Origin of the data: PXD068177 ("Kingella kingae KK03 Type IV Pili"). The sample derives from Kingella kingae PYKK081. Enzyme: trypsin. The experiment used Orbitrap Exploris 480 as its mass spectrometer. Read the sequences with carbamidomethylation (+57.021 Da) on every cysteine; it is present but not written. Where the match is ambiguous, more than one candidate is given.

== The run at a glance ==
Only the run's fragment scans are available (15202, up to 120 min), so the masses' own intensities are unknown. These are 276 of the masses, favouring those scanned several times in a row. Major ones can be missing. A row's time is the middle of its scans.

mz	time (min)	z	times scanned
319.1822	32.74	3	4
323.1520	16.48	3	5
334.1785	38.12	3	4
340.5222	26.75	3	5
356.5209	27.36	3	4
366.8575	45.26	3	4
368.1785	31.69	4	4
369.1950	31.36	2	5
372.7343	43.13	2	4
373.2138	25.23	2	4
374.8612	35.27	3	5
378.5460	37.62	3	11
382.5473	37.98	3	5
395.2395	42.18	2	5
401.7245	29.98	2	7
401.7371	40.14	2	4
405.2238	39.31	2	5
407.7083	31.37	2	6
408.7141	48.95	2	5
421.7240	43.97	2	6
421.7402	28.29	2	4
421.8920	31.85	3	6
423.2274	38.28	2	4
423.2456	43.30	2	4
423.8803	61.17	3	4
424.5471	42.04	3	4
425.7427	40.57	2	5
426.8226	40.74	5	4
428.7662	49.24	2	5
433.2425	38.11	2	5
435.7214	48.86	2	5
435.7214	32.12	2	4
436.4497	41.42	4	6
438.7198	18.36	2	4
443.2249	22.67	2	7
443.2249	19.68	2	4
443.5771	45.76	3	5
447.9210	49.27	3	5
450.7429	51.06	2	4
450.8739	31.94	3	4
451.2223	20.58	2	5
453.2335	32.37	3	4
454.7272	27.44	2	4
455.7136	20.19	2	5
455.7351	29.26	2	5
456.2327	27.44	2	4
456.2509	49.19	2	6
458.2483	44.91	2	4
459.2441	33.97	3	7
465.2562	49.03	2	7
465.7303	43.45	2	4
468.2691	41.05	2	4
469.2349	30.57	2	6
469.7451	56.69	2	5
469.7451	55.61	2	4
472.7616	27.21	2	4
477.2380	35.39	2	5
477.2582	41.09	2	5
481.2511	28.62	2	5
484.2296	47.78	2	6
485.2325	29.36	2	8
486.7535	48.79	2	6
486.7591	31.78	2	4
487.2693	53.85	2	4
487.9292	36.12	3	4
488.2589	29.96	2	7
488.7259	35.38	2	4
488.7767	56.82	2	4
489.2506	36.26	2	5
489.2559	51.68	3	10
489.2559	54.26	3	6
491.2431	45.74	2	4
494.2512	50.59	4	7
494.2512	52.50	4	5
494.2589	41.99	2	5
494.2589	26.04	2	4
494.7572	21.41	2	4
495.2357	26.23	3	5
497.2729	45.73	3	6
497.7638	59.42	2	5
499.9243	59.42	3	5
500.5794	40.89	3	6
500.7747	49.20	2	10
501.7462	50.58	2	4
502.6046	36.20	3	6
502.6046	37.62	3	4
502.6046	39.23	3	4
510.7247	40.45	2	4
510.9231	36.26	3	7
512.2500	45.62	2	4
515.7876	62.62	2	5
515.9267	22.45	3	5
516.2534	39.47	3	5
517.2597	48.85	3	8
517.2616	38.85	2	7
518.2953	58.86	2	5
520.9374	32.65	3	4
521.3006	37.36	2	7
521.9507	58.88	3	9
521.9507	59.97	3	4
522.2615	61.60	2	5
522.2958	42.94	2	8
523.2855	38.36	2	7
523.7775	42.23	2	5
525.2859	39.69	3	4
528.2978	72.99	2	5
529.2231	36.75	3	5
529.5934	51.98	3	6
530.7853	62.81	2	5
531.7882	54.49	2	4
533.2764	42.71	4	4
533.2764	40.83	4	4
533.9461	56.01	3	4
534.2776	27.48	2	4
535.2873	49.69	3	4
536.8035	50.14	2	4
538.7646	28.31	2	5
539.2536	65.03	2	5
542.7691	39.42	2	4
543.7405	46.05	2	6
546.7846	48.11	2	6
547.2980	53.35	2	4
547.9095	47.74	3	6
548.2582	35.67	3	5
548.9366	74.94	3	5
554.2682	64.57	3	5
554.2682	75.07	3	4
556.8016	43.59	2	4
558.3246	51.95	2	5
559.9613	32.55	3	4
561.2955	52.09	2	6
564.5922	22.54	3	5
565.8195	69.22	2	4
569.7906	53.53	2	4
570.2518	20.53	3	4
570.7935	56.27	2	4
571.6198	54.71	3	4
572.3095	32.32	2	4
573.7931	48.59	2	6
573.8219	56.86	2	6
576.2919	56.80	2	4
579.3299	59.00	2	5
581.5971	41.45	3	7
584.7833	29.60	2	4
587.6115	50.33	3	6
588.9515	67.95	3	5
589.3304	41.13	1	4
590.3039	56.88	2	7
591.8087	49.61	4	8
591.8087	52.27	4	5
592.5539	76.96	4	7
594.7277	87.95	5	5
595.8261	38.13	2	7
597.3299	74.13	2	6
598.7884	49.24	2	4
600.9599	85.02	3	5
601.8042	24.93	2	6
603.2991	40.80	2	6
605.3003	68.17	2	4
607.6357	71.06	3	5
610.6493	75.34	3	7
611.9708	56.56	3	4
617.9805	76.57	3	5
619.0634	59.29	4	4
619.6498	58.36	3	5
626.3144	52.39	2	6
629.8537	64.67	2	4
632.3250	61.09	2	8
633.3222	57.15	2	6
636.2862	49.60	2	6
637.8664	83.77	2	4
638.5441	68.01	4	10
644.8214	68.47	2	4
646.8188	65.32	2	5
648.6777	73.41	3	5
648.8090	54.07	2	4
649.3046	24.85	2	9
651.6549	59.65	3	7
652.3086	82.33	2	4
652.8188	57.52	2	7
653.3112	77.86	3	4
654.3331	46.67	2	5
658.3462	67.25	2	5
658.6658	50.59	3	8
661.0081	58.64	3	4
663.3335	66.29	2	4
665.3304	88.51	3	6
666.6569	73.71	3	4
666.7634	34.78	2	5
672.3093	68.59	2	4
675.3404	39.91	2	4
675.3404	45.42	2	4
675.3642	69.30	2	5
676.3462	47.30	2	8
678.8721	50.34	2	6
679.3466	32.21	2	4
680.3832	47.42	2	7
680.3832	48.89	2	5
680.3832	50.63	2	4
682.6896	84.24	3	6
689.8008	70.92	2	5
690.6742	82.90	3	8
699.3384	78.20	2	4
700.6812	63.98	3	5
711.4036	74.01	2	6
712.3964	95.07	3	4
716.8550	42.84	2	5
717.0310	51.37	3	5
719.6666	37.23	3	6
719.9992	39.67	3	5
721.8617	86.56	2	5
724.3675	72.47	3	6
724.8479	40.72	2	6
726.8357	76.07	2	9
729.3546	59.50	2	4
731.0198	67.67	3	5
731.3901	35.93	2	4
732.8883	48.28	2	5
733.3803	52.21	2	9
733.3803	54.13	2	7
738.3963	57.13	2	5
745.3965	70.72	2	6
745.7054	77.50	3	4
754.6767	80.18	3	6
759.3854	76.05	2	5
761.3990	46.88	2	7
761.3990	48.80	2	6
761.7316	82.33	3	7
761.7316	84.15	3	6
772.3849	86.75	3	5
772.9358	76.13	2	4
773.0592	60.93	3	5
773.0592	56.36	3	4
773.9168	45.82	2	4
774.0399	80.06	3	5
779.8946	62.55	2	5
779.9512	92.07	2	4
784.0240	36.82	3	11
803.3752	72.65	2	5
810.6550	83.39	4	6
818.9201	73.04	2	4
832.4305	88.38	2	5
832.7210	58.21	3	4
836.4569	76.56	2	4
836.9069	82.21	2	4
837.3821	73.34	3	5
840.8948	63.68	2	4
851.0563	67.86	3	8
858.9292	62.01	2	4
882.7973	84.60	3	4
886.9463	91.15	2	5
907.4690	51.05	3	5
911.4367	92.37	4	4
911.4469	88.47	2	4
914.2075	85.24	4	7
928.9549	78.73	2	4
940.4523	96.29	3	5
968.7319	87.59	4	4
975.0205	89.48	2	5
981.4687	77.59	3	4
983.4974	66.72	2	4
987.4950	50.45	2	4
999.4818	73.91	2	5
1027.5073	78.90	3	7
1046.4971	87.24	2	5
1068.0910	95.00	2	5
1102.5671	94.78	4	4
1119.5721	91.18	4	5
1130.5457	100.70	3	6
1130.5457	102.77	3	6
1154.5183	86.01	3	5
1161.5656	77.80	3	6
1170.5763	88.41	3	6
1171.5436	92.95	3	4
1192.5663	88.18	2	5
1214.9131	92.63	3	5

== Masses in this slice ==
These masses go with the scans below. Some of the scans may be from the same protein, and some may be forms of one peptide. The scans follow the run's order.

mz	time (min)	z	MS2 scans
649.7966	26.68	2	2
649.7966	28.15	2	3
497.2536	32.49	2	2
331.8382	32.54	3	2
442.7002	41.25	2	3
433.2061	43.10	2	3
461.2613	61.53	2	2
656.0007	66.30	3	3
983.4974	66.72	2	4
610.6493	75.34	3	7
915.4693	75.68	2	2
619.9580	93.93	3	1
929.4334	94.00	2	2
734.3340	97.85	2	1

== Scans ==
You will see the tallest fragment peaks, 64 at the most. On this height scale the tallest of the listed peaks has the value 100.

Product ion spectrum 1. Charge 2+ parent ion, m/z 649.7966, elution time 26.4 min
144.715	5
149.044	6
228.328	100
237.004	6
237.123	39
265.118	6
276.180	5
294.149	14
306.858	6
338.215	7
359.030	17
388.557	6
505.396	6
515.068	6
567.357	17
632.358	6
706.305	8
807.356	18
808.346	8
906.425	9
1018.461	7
Explained peaks:
y6+ 706.305
y7+ +T 807.356
y8+ +V 906.425
b2+ +TY 265.118
a2+ 237.123
Top hit: TYQVTTDNNDK, highly likely

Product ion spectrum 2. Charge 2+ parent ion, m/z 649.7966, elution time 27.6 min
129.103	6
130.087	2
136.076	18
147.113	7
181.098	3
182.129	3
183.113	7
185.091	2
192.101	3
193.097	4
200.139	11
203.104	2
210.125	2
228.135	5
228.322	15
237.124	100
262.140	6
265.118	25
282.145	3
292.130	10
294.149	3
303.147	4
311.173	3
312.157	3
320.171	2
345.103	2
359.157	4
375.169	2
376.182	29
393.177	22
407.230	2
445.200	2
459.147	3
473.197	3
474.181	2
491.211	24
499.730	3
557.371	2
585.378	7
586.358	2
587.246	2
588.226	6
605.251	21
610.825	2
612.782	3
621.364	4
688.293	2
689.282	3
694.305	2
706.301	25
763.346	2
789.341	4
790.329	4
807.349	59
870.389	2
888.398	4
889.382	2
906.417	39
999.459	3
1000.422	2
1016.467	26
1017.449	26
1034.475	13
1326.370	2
The same precursor as scan 1. Recurring here: scan 1's b2+, y6+, y7+ and y8+.
Explained peaks:
y1+ +K 147.113
y2+ +D 262.140
y3+ +N 376.182
y5+ +DN 605.251
y6+ +T 706.301
y7+ +T 807.349
y8+ +V 906.417
y9+ +Q 1034.475
b2+ +TY 265.118
b3+ +Q 393.177
y1-H2O+ 129.103
y1-NH3+ 130.087
y3-NH3+ 359.157
y4-NH3+ 473.197
y5-H2O+ 587.246
y5-NH3+ 588.226
y6-H2O+ 688.293
y7-H2O+ 789.341
y7-NH3+ 790.329
y8-H2O+ 888.398
y8-NH3++ 445.200
y9-H2O+ 1016.467
y9-NH3+ 1017.449
b3-H2O+ 375.169
a2+ 237.124
int. TT-H2O 185.091
int. QV-CO 200.139
int. TT 203.104
int. QV 228.135
int. YQ 292.130
int. DNND 459.147
Imm-Y 136.076
Top hit: TYQVTTDNNDK, highly likely

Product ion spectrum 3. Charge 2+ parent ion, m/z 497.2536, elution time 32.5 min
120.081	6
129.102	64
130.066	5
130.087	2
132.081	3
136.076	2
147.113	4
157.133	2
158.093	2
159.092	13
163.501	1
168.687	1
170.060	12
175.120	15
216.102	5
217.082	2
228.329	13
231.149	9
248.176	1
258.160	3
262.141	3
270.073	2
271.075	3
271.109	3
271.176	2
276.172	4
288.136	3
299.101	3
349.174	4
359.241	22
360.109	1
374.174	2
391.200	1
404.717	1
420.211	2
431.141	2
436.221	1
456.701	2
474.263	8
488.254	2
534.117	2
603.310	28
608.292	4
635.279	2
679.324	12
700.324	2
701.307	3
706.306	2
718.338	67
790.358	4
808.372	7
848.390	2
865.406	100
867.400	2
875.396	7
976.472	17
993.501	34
Explained peaks:
y1+ +R 175.120
y3+ +AI 359.241
y4+ +D 474.263
y5+ +E 603.310
y6+ +D 718.338
y7+ +F 865.406
b2+ +KF 276.172
b3+ +D 391.200
b6+ +EDA 706.306
y1-NH3+ 158.093
y2-NH3+ 271.176
y6-H2O+ 700.324
y6-NH3+ 701.307
b2-H2O+ 258.160
b3-NH3+ 374.174
a2+ 248.176
precursor-H2O++ 488.254
precursor+ 993.501
int. DEDA 431.141
Imm-F 120.081
Top hit: KFDEDAIR, almost certain

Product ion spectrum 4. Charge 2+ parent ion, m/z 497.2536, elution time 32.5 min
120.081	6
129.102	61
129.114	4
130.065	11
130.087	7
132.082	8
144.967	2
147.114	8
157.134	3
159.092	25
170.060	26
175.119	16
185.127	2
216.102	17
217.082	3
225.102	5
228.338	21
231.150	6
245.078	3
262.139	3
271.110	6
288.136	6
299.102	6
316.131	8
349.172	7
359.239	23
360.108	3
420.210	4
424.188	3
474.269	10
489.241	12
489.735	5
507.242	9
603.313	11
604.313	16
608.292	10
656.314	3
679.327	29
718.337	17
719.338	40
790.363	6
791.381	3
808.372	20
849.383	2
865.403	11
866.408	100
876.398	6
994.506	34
The same precursor as scan 3 and at about the same time. Shared peaks include that scan's y1+, y3+, y4+, y5+, y6+ and y7+.
Explained peaks:
y1+ +R 175.119
y3+ +AI 359.239
y4+ +D 474.269
y5+ +E 603.313
y6+ +D 718.337
y7+ +F 865.403
Imm-F 120.081
Imm-R 129.114
Top hit: KFDEDAIR, highly likely

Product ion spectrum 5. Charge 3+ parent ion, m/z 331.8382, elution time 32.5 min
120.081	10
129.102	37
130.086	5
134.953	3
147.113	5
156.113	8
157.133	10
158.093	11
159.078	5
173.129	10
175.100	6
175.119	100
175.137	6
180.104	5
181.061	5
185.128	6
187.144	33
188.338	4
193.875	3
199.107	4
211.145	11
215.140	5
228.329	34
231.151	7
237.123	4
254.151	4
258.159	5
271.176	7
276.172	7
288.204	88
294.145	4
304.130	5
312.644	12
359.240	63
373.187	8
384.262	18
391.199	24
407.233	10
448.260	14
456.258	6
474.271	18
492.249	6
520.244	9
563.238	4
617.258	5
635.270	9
The same neutral mass as scan 3, at another charge and at about the same time. Shared peaks include that scan's b2+, b3+, y1+, y3+ and y4+.
Explained peaks:
y1+ +R 175.119
y2+ +I 288.204
y3+ +A 359.240
y4+ +D 474.271
b2+ +KF 276.172
b3+ +D 391.199
b4+ +E 520.244
b5+ +D 635.270
y1-NH3+ 158.093
y2-NH3+ 271.176
y4-H2O+ 456.258
b2-H2O+ 258.159
b3-H2O+ 373.187
b5-H2O+ 617.258
a4+ 492.249
int. AI-CO 157.133
int. AI 185.128
Imm-F 120.081
Top hit: KFDEDAIR, almost certain

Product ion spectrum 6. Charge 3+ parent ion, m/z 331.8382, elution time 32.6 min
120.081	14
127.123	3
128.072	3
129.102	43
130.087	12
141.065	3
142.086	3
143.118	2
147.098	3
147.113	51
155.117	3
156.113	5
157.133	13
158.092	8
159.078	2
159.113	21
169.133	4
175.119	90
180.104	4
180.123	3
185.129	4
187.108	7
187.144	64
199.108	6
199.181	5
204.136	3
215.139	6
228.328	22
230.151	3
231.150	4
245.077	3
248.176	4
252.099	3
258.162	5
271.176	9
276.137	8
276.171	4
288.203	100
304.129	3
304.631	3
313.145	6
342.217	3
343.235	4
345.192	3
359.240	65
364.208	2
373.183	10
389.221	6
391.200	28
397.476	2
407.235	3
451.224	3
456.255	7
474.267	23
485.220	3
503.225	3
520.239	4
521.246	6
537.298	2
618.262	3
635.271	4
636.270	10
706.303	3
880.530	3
The same precursor as scan 5 and at about the same time. Recurring here: scan 5's b2+, b3+, b4+, b5+, y1+, y2+, y3+ and y4+.
Explained peaks:
y1+ +R 175.119
y2+ +I 288.203
y3+ +A 359.240
y3++ 180.123
y4+ +D 474.267
b2+ +KF 276.171
b3+ +D 391.200
b4+ +E 520.239
b5+ +D 635.271
b6+ +A 706.303
y1-NH3+ 158.092
y2-NH3+ 271.176
y3-NH3+ 342.217
y4-H2O+ 456.255
b2-H2O+ 258.162
b3-H2O+ 373.183
a2+ 248.176
int. AI-CO 157.133
int. AI 185.129
int. DE 245.077
Imm-F 120.081
Top hit: KFDEDAIR, almost certain

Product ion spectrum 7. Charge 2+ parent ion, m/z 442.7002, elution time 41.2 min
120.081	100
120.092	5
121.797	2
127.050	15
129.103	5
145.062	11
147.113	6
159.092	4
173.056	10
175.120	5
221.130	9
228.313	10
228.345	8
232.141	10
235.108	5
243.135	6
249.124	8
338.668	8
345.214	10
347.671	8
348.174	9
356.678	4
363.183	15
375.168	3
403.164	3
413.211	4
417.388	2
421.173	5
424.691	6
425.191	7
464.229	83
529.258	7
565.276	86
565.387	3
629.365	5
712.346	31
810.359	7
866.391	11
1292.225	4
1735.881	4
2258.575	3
Explained peaks:
y1+ +R 175.120
y2+ +G 232.141
y3+ +M 363.183
y4+ +T 464.229
y5+ +T 565.276
y6+ +F 712.346
y6++ 356.678
b2+ +GD 173.056
b4+ +FT 421.173
y6-H2O++ 347.671
y7-NH3+ 810.359
b4-H2O+ 403.164
a2+ 145.062
int. FT-CO 221.130
int. FT 249.124
Imm-F 120.081
Top hit: GDFTTMGR, almost certain

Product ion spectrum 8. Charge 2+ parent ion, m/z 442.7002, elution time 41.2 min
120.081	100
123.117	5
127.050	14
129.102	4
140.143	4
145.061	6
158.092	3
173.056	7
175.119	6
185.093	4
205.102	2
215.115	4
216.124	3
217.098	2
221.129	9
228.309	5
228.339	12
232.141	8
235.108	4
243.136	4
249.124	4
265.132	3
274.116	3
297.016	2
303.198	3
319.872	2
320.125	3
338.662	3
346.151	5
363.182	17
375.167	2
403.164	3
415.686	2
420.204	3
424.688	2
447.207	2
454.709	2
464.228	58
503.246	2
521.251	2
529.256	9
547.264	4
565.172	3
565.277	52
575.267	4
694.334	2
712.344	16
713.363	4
The same precursor as scan 7 and at about the same time. The peaks in common include scan 7's b2+, y1+, y2+, y3+, y4+, y5+ and y6+.
Explained peaks:
y1+ +R 175.119
y2+ +G 232.141
y3+ +M 363.182
y4+ +T 464.228
y5+ +T 565.277
y6+ +F 712.344
b2+ +GD 173.056
b3+ +F 320.125
y1-NH3+ 158.092
y2-NH3+ 215.115
y3-NH3+ 346.151
y4-NH3+ 447.207
y5-H2O+ 547.264
y6-H2O+ 694.334
b4-H2O+ 403.164
a2+ 145.061
int. FT-CO 221.129
int. FT 249.124
Imm-F 120.081
Top hit: GDFTTMGR, almost certain

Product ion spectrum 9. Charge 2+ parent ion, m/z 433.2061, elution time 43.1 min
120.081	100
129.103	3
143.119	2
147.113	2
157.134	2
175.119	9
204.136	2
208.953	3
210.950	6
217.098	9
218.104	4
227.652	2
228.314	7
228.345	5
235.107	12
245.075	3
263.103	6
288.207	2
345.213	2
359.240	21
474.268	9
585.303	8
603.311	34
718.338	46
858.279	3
Against scan 3, this peptide measures about 128.10 Da lighter. Shared peaks include scan 3's y1+, y3+, y4+, y5+ and y6+. Moved by the same mass: that scan's b3+ to 263.103 (b2+ here).
Explained peaks:
y1+ +R 175.119
y2+ +I 288.207
y3+ +A 359.240
y4+ +D 474.268
y5+ +E 603.311
y6+ +D 718.338
b2+ +FD 263.103
y5-H2O+ 585.303
a2+ 235.107
Imm-F 120.081
Top hit: FDEDAIR, almost certain

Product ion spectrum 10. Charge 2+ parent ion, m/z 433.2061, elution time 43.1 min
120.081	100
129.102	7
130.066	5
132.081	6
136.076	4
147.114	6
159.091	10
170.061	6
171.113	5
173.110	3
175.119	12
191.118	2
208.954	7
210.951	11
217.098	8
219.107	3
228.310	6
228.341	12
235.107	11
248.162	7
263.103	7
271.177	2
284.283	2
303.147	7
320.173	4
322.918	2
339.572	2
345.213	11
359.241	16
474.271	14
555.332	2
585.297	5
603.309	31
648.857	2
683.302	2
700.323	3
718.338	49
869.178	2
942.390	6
Same precursor as scan 9 and at about the same time. Recurring here: that scan's b2+, y1+, y3+, y4+, y5+ and y6+.
Explained peaks:
y1+ +R 175.119
y3+ +AI 359.241
y4+ +D 474.271
y5+ +E 603.309
y6+ +D 718.338
b2+ +FD 263.103
y2-NH3+ 271.177
y5-H2O+ 585.297
y6-H2O+ 700.323
a2+ 235.107
Imm-F 120.081
Top hit: FDEDAIR, almost certain

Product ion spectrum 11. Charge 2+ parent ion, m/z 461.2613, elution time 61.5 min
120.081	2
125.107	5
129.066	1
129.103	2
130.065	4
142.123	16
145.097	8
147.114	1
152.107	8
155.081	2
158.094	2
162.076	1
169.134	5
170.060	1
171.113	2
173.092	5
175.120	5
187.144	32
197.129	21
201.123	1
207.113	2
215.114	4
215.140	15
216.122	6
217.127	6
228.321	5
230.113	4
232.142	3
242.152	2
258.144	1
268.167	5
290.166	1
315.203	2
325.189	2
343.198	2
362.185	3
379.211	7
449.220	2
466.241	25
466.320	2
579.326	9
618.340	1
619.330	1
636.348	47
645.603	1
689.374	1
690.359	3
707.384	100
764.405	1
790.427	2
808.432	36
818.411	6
Explained peaks:
y1+ +R 175.120
y2+ +G 232.142
y3+ +F 379.211
y4+ +S 466.241
y5+ +L 579.326
y5++ 290.166
y6+ +G 636.348
y7+ +A 707.384
y8+ +T 808.432
b2+ +LT 215.140
b4+ +AG 343.198
y1-NH3+ 158.094
y2-NH3+ 215.114
y3-NH3+ 362.185
y4-NH3+ 449.220
y6-H2O+ 618.340
y7-H2O+ 689.374
y7-NH3+ 690.359
y8-H2O+ 790.427
b2-H2O+ 197.129
b3-H2O+ 268.167
b4-H2O+ 325.189
a2+ 187.144
a4+ 315.203
int. AG 129.066
int. TA-CO 145.097
int. TA-H2O 155.081
int. GL 171.113
int. TA 173.092
int. LS 201.123
int. TAG 230.113
int. AGL 242.152
int. GLS 258.144
Imm-F 120.081
Top hit: LTAGLSFGR, almost certain

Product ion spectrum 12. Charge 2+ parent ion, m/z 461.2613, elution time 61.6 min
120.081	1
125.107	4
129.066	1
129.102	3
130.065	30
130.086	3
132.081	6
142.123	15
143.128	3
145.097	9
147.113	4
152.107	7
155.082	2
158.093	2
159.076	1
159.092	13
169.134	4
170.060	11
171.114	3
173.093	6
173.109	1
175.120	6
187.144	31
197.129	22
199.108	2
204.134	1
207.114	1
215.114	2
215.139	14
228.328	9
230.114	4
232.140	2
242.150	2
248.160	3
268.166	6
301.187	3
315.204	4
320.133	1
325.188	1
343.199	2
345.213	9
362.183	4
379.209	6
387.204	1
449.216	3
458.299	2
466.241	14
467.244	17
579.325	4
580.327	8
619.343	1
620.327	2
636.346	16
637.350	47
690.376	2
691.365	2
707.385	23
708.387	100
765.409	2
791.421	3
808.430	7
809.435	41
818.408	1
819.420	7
The same precursor as scan 11 and at about the same time. Recurring here: scan 11's y1+, y2+, y3+, y4+, y5+, y6+, y7+ and y8+.
Explained peaks:
y1+ +R 175.120
y2+ +G 232.140
y3+ +F 379.209
y4+ +S 466.241
y5+ +L 579.325
y6+ +G 636.346
y7+ +A 707.385
y8+ +T 808.430
b2+ +LT 215.139
b4+ +AG 343.199
b7+ +LSF 690.376
y1-NH3+ 158.093
y2-NH3+ 215.114
y3-NH3+ 362.183
y4-NH3+ 449.216
b2-H2O+ 197.129
b3-H2O+ 268.166
b4-H2O+ 325.188
a2+ 187.144
a4+ 315.204
int. TAG 230.114
int. AGL 242.150
Imm-F 120.081
Top hit: LTAGLSFGR, almost certain

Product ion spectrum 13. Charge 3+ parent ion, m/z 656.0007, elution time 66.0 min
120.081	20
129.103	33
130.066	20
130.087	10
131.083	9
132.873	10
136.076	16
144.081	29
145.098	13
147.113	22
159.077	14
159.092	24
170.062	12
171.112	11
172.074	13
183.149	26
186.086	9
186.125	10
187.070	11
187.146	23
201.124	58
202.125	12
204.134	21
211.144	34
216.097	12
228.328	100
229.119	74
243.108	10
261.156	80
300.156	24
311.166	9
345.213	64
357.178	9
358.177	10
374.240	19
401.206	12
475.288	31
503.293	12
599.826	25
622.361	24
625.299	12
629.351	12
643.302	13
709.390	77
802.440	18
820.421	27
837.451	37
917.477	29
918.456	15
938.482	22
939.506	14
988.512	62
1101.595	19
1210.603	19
Explained peaks:
y1+ +K 147.113
y2+ +G 204.134
y3+ +G 261.156
y3++ 131.083
y4+ +I 374.240
y5+ +T 475.288
y6+ +F 622.361
y7+ +S 709.390
y8+ +Q 837.451
y9+ +T 938.482
y12+ +GNT 1210.603
b2+ +VE 229.119
b3+ +A 300.156
b4+ +T 401.206
b7+ +GQG 643.302
y1-H2O+ 129.103
y1-NH3+ 130.087
y2-H2O+ 186.125
y8-NH3+ 820.421
b7-H2O+ 625.299
a2+ 201.124
int. TG 159.077
int. GI 171.112
int. GQ 186.086
int. NT 216.097
int. GQG 243.108
Imm-F 120.081
Top hit: VEATGQGIGNTTQSFTIGGK, almost certain

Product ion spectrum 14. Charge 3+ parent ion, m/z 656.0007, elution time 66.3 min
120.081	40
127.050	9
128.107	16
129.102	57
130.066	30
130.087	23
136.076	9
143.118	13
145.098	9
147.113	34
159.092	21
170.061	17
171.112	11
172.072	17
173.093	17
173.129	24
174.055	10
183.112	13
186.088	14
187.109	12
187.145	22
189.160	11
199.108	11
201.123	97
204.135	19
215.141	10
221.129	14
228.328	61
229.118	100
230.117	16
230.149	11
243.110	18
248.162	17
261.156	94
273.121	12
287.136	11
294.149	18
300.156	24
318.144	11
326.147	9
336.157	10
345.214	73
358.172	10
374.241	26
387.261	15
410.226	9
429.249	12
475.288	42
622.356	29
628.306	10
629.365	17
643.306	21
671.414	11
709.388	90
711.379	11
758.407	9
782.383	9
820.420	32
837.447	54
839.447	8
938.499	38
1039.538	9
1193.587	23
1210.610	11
The same precursor as scan 13 and at about the same time. The peaks in common include scan 13's y3+, y4+, y5+, y6+, y7+, y8+, y9+ and y12+.
Explained peaks:
y1+ +K 147.113
y2+ +G 204.135
y3+ +G 261.156
y4+ +I 374.241
y5+ +T 475.288
y6+ +F 622.356
y7+ +S 709.388
y8+ +Q 837.447
y9+ +T 938.499
y10+ +T 1039.538
y12+ +GN 1210.610
b2+ +VE 229.118
b3+ +A 300.156
b7+ 643.306
y1-H2O+ 129.102
y1-NH3+ 130.087
y2-NH3+ 187.109
y8-NH3+ 820.420
y8-H2O++ 410.226
y12-NH3+ 1193.587
a2+ 201.123
int. GI-CO 143.118
int. AT-CO 145.098
int. GI 171.112
int. GN 172.072
int. AT 173.093
int. GQ 186.088
int. TI-CO 187.145
int. TI 215.141
int. GQG 243.110
int. GNT 273.121
int. TGQ 287.136
int. SFT-H2O 318.144
int. SFT 336.157
int. ATGQ 358.172
Imm-F 120.081
Top hit: VEATGQGIGNTTQSFTIGGK, almost certain

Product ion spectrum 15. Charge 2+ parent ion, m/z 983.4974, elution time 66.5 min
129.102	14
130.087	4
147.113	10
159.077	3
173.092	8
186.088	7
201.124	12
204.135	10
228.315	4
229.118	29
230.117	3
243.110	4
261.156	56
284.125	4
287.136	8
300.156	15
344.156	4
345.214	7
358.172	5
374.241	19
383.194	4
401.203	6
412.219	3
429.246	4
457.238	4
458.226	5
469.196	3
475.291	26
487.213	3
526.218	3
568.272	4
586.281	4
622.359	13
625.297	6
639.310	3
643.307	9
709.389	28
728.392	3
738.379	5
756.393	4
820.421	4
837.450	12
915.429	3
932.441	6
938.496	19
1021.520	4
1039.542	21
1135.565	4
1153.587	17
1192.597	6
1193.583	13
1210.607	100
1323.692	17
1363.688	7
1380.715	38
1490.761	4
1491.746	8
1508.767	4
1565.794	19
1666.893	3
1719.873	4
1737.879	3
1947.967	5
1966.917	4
Same neutral mass as scan 13, at another charge and at about the same time. Recurring here: that scan's y3+, y4+, y5+, y6+, y7+, y8+, y9+ and y12+.
Explained peaks:
y1+ +K 147.113
y2+ +G 204.135
y3+ +G 261.156
y4+ +I 374.241
y5+ +T 475.291
y6+ +F 622.359
y7+ +S 709.389
y8+ +Q 837.450
y9+ +T 938.496
y10+ +T 1039.542
y11+ +N 1153.587
y12+ +G 1210.607
y13+ +I 1323.692
y14+ +G 1380.715
y15+ +Q 1508.767
y16+ +G 1565.794
y18+ +AT 1737.879
b2+ +VE 229.118
b3+ +A 300.156
b4+ +T 401.203
b5+ +G 458.226
b6+ +Q 586.281
b7+ +G 643.307
b8+ +I 756.393
y1-H2O+ 129.102
y1-NH3+ 130.087
y8-NH3+ 820.421
y12-H2O+ 1192.597
y12-NH3+ 1193.583
y14-NH3+ 1363.688
y15-H2O+ 1490.761
y15-NH3+ 1491.746
y18-H2O+ 1719.873
b4-H2O+ 383.194
b6-H2O+ 568.272
b7-H2O+ 625.297
b8-H2O+ 738.379
a2+ 201.124
a8+ 728.392
int. TG 159.077
int. AT 173.092
int. GQ 186.088
int. GQG 243.110
int. TGQ 287.136
int. TGQG 344.156
int. ATGQ 358.172
Top hit: VEATGQGIGNTTQSFTIGGK, almost certain

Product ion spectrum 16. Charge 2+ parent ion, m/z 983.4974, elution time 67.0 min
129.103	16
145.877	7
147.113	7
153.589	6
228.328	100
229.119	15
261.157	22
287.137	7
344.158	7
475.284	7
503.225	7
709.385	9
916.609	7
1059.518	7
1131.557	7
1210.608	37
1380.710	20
Same precursor as scan 15. Shared peaks include scan 15's b2+, y1+, y3+, y5+, y7+, y12+ and y14+.
Explained peaks:
y1+ +K 147.113
y3+ +GG 261.157
y5+ +TI 475.284
y7+ +SF 709.385
y12+ 1210.608
y14+ +GI 1380.710
b2+ +VE 229.119
y1-H2O+ 129.103
int. TGQ 287.137
int. TGQG 344.158
Top hit: VEATGQGIGNTTQSFTIGGK, highly likely

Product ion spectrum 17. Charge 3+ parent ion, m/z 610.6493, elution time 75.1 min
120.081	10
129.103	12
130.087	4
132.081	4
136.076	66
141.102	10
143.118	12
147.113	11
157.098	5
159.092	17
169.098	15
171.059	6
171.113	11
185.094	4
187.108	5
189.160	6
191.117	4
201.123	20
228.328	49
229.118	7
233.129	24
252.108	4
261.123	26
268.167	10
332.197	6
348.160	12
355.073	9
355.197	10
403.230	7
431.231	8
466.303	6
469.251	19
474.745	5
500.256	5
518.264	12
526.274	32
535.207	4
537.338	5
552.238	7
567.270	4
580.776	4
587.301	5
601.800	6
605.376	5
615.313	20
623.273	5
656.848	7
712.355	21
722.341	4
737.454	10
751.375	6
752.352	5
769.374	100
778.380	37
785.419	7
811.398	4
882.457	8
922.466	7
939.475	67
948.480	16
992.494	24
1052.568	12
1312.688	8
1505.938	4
Explained peaks:
y1+ +K 147.113
y3+ +NA 332.197
y4+ +H 469.251
y5+ +G 526.274
y6+ +W 712.355
y7+ +G 769.374
y8+ +I 882.457
y9+ +G 939.475
y10+ +I 1052.568
y12+ +PY 1312.688
y12++ 656.848
y15++ +AVS 785.419
b2+ +YP 261.123
b4+ +AV 431.231
b5+ +S 518.264
b6+ +P 615.313
b7+ +Y 778.380
b9+ +IG 948.480
y1-H2O+ 129.103
y1-NH3+ 130.087
y2-NH3+ 201.123
y6-NH3++ 348.160
y7-NH3+ 752.352
y9-NH3+ 922.466
b5-H2O+ 500.256
a2+ 233.129
int. PA-CO 141.102
int. AV-CO 143.118
int. SP-CO 157.098
int. PA 169.098
int. AV 171.113
int. SP 185.094
int. VS 187.108
int. HN 252.108
int. PAV 268.167
int. PAVS 355.197
Imm-Y 136.076
Imm-W 159.092
Top hit: YPAVSPYIGIGWGHNAK, almost certain

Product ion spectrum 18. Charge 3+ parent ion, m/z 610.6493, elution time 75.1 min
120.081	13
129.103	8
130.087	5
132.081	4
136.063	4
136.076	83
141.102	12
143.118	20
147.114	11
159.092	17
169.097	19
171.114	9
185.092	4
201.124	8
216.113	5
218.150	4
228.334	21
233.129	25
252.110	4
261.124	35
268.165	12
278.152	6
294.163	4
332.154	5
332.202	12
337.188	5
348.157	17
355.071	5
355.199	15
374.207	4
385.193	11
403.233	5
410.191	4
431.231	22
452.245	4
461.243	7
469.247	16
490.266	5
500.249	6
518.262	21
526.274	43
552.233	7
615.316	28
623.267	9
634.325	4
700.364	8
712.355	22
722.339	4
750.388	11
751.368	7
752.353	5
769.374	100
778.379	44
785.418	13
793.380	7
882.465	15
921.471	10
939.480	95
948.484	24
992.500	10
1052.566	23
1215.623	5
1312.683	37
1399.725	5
Same precursor as scan 17 and at about the same time. Shared peaks include that scan's y5+, y6+, y7+, y8+, y9+, y10+, y12+ and y15++.
Explained peaks:
y1+ +K 147.114
y2+ +A 218.150
y4+ +HN 469.247
y5+ +G 526.274
y6+ +W 712.355
y7+ +G 769.374
y7++ 385.193
y8+ +I 882.465
y9+ +G 939.480
y10+ +I 1052.566
y11+ +Y 1215.623
y12+ +P 1312.683
y13+ +S 1399.725
y13++ 700.364
y15++ +AV 785.418
b2+ +YP 261.124
b4+ +AV 431.231
b5+ +S 518.262
b6+ +P 615.316
b7+ +Y 778.379
b9+ +IG 948.484
y1-H2O+ 129.103
y1-NH3+ 130.087
y2-NH3+ 201.124
y7-NH3+ 752.353
b5-H2O+ 500.249
a2+ 233.129
a4+ 403.233
a5+ 490.266
a7+ 750.388
int. PA-CO 141.102
int. AV-CO 143.118
int. PA 169.097
int. AV 171.114
int. SP 185.092
int. HN 252.110
int. PAV 268.165
int. SPY 348.157
int. PAVS 355.199
int. PYI 374.207
int. SPYI 461.243
Imm-Y 136.076
Imm-W 159.092
Top hit: YPAVSPYIGIGWGHNAK, almost certain

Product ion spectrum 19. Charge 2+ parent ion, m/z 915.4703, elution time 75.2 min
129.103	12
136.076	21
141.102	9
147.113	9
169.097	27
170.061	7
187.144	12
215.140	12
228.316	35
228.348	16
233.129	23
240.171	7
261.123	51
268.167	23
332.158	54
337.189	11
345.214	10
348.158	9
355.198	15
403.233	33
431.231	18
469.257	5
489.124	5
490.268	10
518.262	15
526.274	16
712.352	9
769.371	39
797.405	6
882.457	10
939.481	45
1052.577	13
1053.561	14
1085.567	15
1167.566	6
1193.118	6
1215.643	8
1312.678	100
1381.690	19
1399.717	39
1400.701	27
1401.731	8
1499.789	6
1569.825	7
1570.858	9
The same neutral mass as scan 17, in a different charge state and at about the same time. Recurring here: that scan's y4+, y5+, y6+, y7+, y8+, y9+, y10+ and y12+.
Explained peaks:
y1+ +K 147.113
y4+ +HNA 469.257
y5+ +G 526.274
y6+ +W 712.352
y7+ +G 769.371
y8+ +I 882.457
y9+ +G 939.481
y10+ +I 1052.577
y11+ +Y 1215.643
y12+ +P 1312.678
y13+ +S 1399.717
y15+ +AV 1569.825
b2+ +YP 261.123
b3+ +A 332.158
b4+ +V 431.231
b5+ +S 518.262
y1-H2O+ 129.103
y13-H2O+ 1381.690
a2+ 233.129
a4+ 403.233
a5+ 490.268
int. PA-CO 141.102
int. PA 169.097
int. PAV 268.167
int. SPY 348.158
int. PAVS 355.198
Imm-Y 136.076
Top hit: YPAVSPYIGIGWGHNAK, almost certain

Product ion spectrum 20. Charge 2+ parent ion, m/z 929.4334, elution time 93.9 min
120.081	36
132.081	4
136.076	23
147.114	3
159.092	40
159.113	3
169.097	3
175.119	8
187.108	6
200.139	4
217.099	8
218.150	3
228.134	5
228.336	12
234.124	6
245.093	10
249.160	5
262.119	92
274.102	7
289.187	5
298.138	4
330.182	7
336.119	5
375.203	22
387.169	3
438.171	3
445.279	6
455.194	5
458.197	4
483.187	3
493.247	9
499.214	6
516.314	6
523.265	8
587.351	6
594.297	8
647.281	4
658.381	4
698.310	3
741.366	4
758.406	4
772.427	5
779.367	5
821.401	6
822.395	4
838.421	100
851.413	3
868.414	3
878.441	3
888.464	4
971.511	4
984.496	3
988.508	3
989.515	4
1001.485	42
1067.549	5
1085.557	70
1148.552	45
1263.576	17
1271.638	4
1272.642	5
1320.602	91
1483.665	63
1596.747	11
Explained peaks:
y1+ +R 175.119
y4+ +NSF 523.265
y5+ +A 594.297
y6+ +F 741.366
y7+ +P 838.421
y8+ +Y 1001.485
y9+ +F 1148.552
y10+ +D 1263.576
y11+ +G 1320.602
y12+ +Y 1483.665
y13+ +L 1596.747
b2+ +FN 262.119
b3+ +L 375.203
y7-NH3+ 821.401
b2-NH3+ 245.093
a2+ 234.124
int. NL-CO 200.139
int. NL 228.134
int. YGD 336.119
int. YGDF 483.187
Imm-F 120.081
Imm-Y 136.076
Top hit: FNLYGDFYPFANSFR, almost certain

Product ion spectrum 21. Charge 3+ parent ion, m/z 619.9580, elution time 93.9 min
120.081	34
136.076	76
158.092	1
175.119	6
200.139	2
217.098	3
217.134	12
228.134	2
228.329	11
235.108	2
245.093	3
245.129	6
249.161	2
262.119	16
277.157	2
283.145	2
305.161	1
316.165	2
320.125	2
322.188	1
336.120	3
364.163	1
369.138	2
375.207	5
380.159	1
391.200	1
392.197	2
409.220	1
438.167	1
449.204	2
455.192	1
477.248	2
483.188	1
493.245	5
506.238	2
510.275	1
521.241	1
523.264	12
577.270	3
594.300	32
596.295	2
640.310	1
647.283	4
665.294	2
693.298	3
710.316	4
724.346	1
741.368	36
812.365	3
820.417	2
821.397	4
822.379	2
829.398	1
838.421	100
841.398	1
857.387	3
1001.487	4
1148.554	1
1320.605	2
Same neutral mass as scan 20, in a different charge state and at about the same time. Recurring here: that scan's y1+, y4+, y5+, y6+, y7+, y8+, y9+ and y11+.
Explained peaks:
y1+ +R 175.119
y2+ +F 322.188
y3+ +S 409.220
y4+ +N 523.264
y5+ +A 594.300
y6+ +F 741.368
y7+ +P 838.421
y8+ +Y 1001.487
y9+ +F 1148.554
y11+ +GD 1320.605
b2+ +FN 262.119
b3+ +L 375.207
b6+ +YGD 710.316
b7+ +F 857.387
y1-NH3+ 158.092
y2-NH3+ 305.161
y3-NH3+ 392.197
y4-NH3+ 506.238
y6-NH3+ 724.346
y7-H2O+ 820.417
y7-NH3+ 821.397
b2-NH3+ 245.093
b4-NH3+ 521.241
int. NL-CO 200.139
int. SF-H2O 217.098
int. PF-CO 217.134
int. NL 228.134
int. SF 235.108
int. PF 245.129
int. LY-CO 249.161
int. LY 277.157
int. PFA 316.165
int. GDF 320.125
int. YGD 336.120
int. NLY 391.200
int. LYGD 449.204
int. YGDF 483.188
Imm-F 120.081
Imm-Y 136.076
Top hit: FNLYGDFYPFANSFR, almost certain

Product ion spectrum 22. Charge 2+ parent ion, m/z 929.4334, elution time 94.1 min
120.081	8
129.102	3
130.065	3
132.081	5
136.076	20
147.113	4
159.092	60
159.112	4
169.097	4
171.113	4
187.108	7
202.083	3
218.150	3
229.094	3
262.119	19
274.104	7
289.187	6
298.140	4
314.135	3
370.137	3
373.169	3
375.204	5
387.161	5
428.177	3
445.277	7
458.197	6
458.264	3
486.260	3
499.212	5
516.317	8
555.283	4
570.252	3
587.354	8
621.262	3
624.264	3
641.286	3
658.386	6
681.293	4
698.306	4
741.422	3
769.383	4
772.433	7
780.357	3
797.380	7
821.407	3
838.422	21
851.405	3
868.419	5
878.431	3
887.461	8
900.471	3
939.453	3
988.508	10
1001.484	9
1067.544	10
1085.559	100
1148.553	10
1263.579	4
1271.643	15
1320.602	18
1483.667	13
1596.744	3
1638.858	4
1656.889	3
Same precursor as scan 20 and at about the same time. Shared peaks include that scan's b3+, y7+, y8+, y9+, y10+, y11+, y12+ and y13+.
Explained peaks:
y7+ 838.422
y8+ +Y 1001.484
y9+ +F 1148.553
y10+ +D 1263.579
y11+ +G 1320.602
y12+ +Y 1483.667
y13+ +L 1596.744
b2+ +FN 262.119
b3+ +L 375.204
Imm-F 120.081
Imm-Y 136.076
Top hit: FNLYGDFYPFANSFR, almost certain

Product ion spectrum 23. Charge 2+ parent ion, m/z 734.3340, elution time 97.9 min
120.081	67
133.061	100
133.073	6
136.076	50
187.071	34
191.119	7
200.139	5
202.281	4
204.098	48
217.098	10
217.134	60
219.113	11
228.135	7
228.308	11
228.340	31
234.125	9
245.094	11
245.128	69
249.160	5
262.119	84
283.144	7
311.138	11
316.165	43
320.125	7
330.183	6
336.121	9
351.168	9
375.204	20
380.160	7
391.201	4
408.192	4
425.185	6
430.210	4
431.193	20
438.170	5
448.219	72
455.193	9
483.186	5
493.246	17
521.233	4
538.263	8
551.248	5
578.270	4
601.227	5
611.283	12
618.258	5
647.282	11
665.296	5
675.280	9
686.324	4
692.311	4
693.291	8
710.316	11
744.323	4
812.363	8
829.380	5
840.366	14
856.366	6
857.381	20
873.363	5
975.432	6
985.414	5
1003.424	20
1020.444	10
Against scan 21, the neutral mass is about 390.20 Da lighter. The peaks in common include that scan's b2+, b3+, b6+ and b7+. Moved by the same mass: that scan's y4+ to 133.061 (y1+ here), y5+ to 204.098 (y2+ here), y6+ to 351.168 (y3+ here), y7+ to 448.219 (y4+ here), y8+ to 611.283 (y5+ here).
Explained peaks:
y1+ +N 133.061
y2+ +A 204.098
y3+ +F 351.168
y4+ +P 448.219
y5+ +Y 611.283
b2+ +FN 262.119
b3+ +L 375.204
b4+ +Y 538.263
b6+ +GD 710.316
b7+ +F 857.381
b8+ +Y 1020.444
y2-NH3+ 187.071
y4-H2O+ 430.210
y4-NH3+ 431.193
b2-NH3+ 245.094
b4-NH3+ 521.233
b5-NH3+ 578.270
b6-H2O+ 692.311
b6-NH3+ 693.291
b7-NH3+ 840.366
b8-NH3+ 1003.424
a2+ 234.125
int. FA-CO 191.119
int. NL-CO 200.139
int. PF-CO 217.134
int. FA 219.113
int. NL 228.135
int. PF 245.128
int. FY-CO 283.144
int. FY 311.138
int. PFA 316.165
int. GDF 320.125
int. YGD 336.121
int. NLY 391.201
int. FYP 408.192
int. YGDF 483.186
Imm-F 120.081
Imm-Y 136.076
Top hit: FNLYGDFYPFAN, almost certain

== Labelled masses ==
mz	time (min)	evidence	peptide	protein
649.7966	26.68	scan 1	TYQVTTDNNDK	Outer membrane protein beta-barrel domain-containing protein (A0AAX2J7N4)
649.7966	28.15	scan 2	TYQVTTDNNDK	Outer membrane protein beta-barrel domain-containing protein (A0AAX2J7N4)
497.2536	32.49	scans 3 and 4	KFDEDAIR	Outer membrane protein beta-barrel domain-containing protein (A0AAX2J7N4)
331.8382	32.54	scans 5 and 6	KFDEDAIR	Outer membrane protein beta-barrel domain-containing protein (A0AAX2J7N4)
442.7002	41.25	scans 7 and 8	GDFTTMGR	Outer membrane protein beta-barrel domain-containing protein (A0AAX2J7N4)
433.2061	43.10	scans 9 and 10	FDEDAIR	Outer membrane protein beta-barrel domain-containing protein (A0AAX2J7N4)
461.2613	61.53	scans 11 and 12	LTAGLSFGR	Outer membrane protein beta-barrel domain-containing protein (A0AAX2J7N4)
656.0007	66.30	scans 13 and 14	VEATGQGIGNTTQSFTIGGK	Outer membrane protein beta-barrel domain-containing protein (A0AAX2J7N4)
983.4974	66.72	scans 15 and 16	VEATGQGIGNTTQSFTIGGK	Outer membrane protein beta-barrel domain-containing protein (A0AAX2J7N4)
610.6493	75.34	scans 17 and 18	YPAVSPYIGIGWGHNAK	Outer membrane protein beta-barrel domain-containing protein (A0AAX2J7N4)
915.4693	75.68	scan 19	YPAVSPYIGIGWGHNAK	Outer membrane protein beta-barrel domain-containing protein (A0AAX2J7N4)
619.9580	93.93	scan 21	FNLYGDFYPFANSFR	Outer membrane protein beta-barrel domain-containing protein (A0AAX2J7N4)
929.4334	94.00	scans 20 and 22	FNLYGDFYPFANSFR	Outer membrane protein beta-barrel domain-containing protein (A0AAX2J7N4)
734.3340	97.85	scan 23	FNLYGDFYPFAN	Outer membrane protein beta-barrel domain-containing protein (A0AAX2J7N4)

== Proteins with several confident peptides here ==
- Scans 1, 2, 3, 4, 5, 6, 7, 8, 9, 10, 11, 12, 13, 14, 15, 16, 17, 18, 19, 20, 21, 22 and 23: 9 peptides of Outer membrane protein beta-barrel domain-containing protein (NCTC10529_01693, A0AAX2J7N4). These scans cover residues 54-61, 65-72, 82-105, 108-138 and 145-161 of its 240 residues.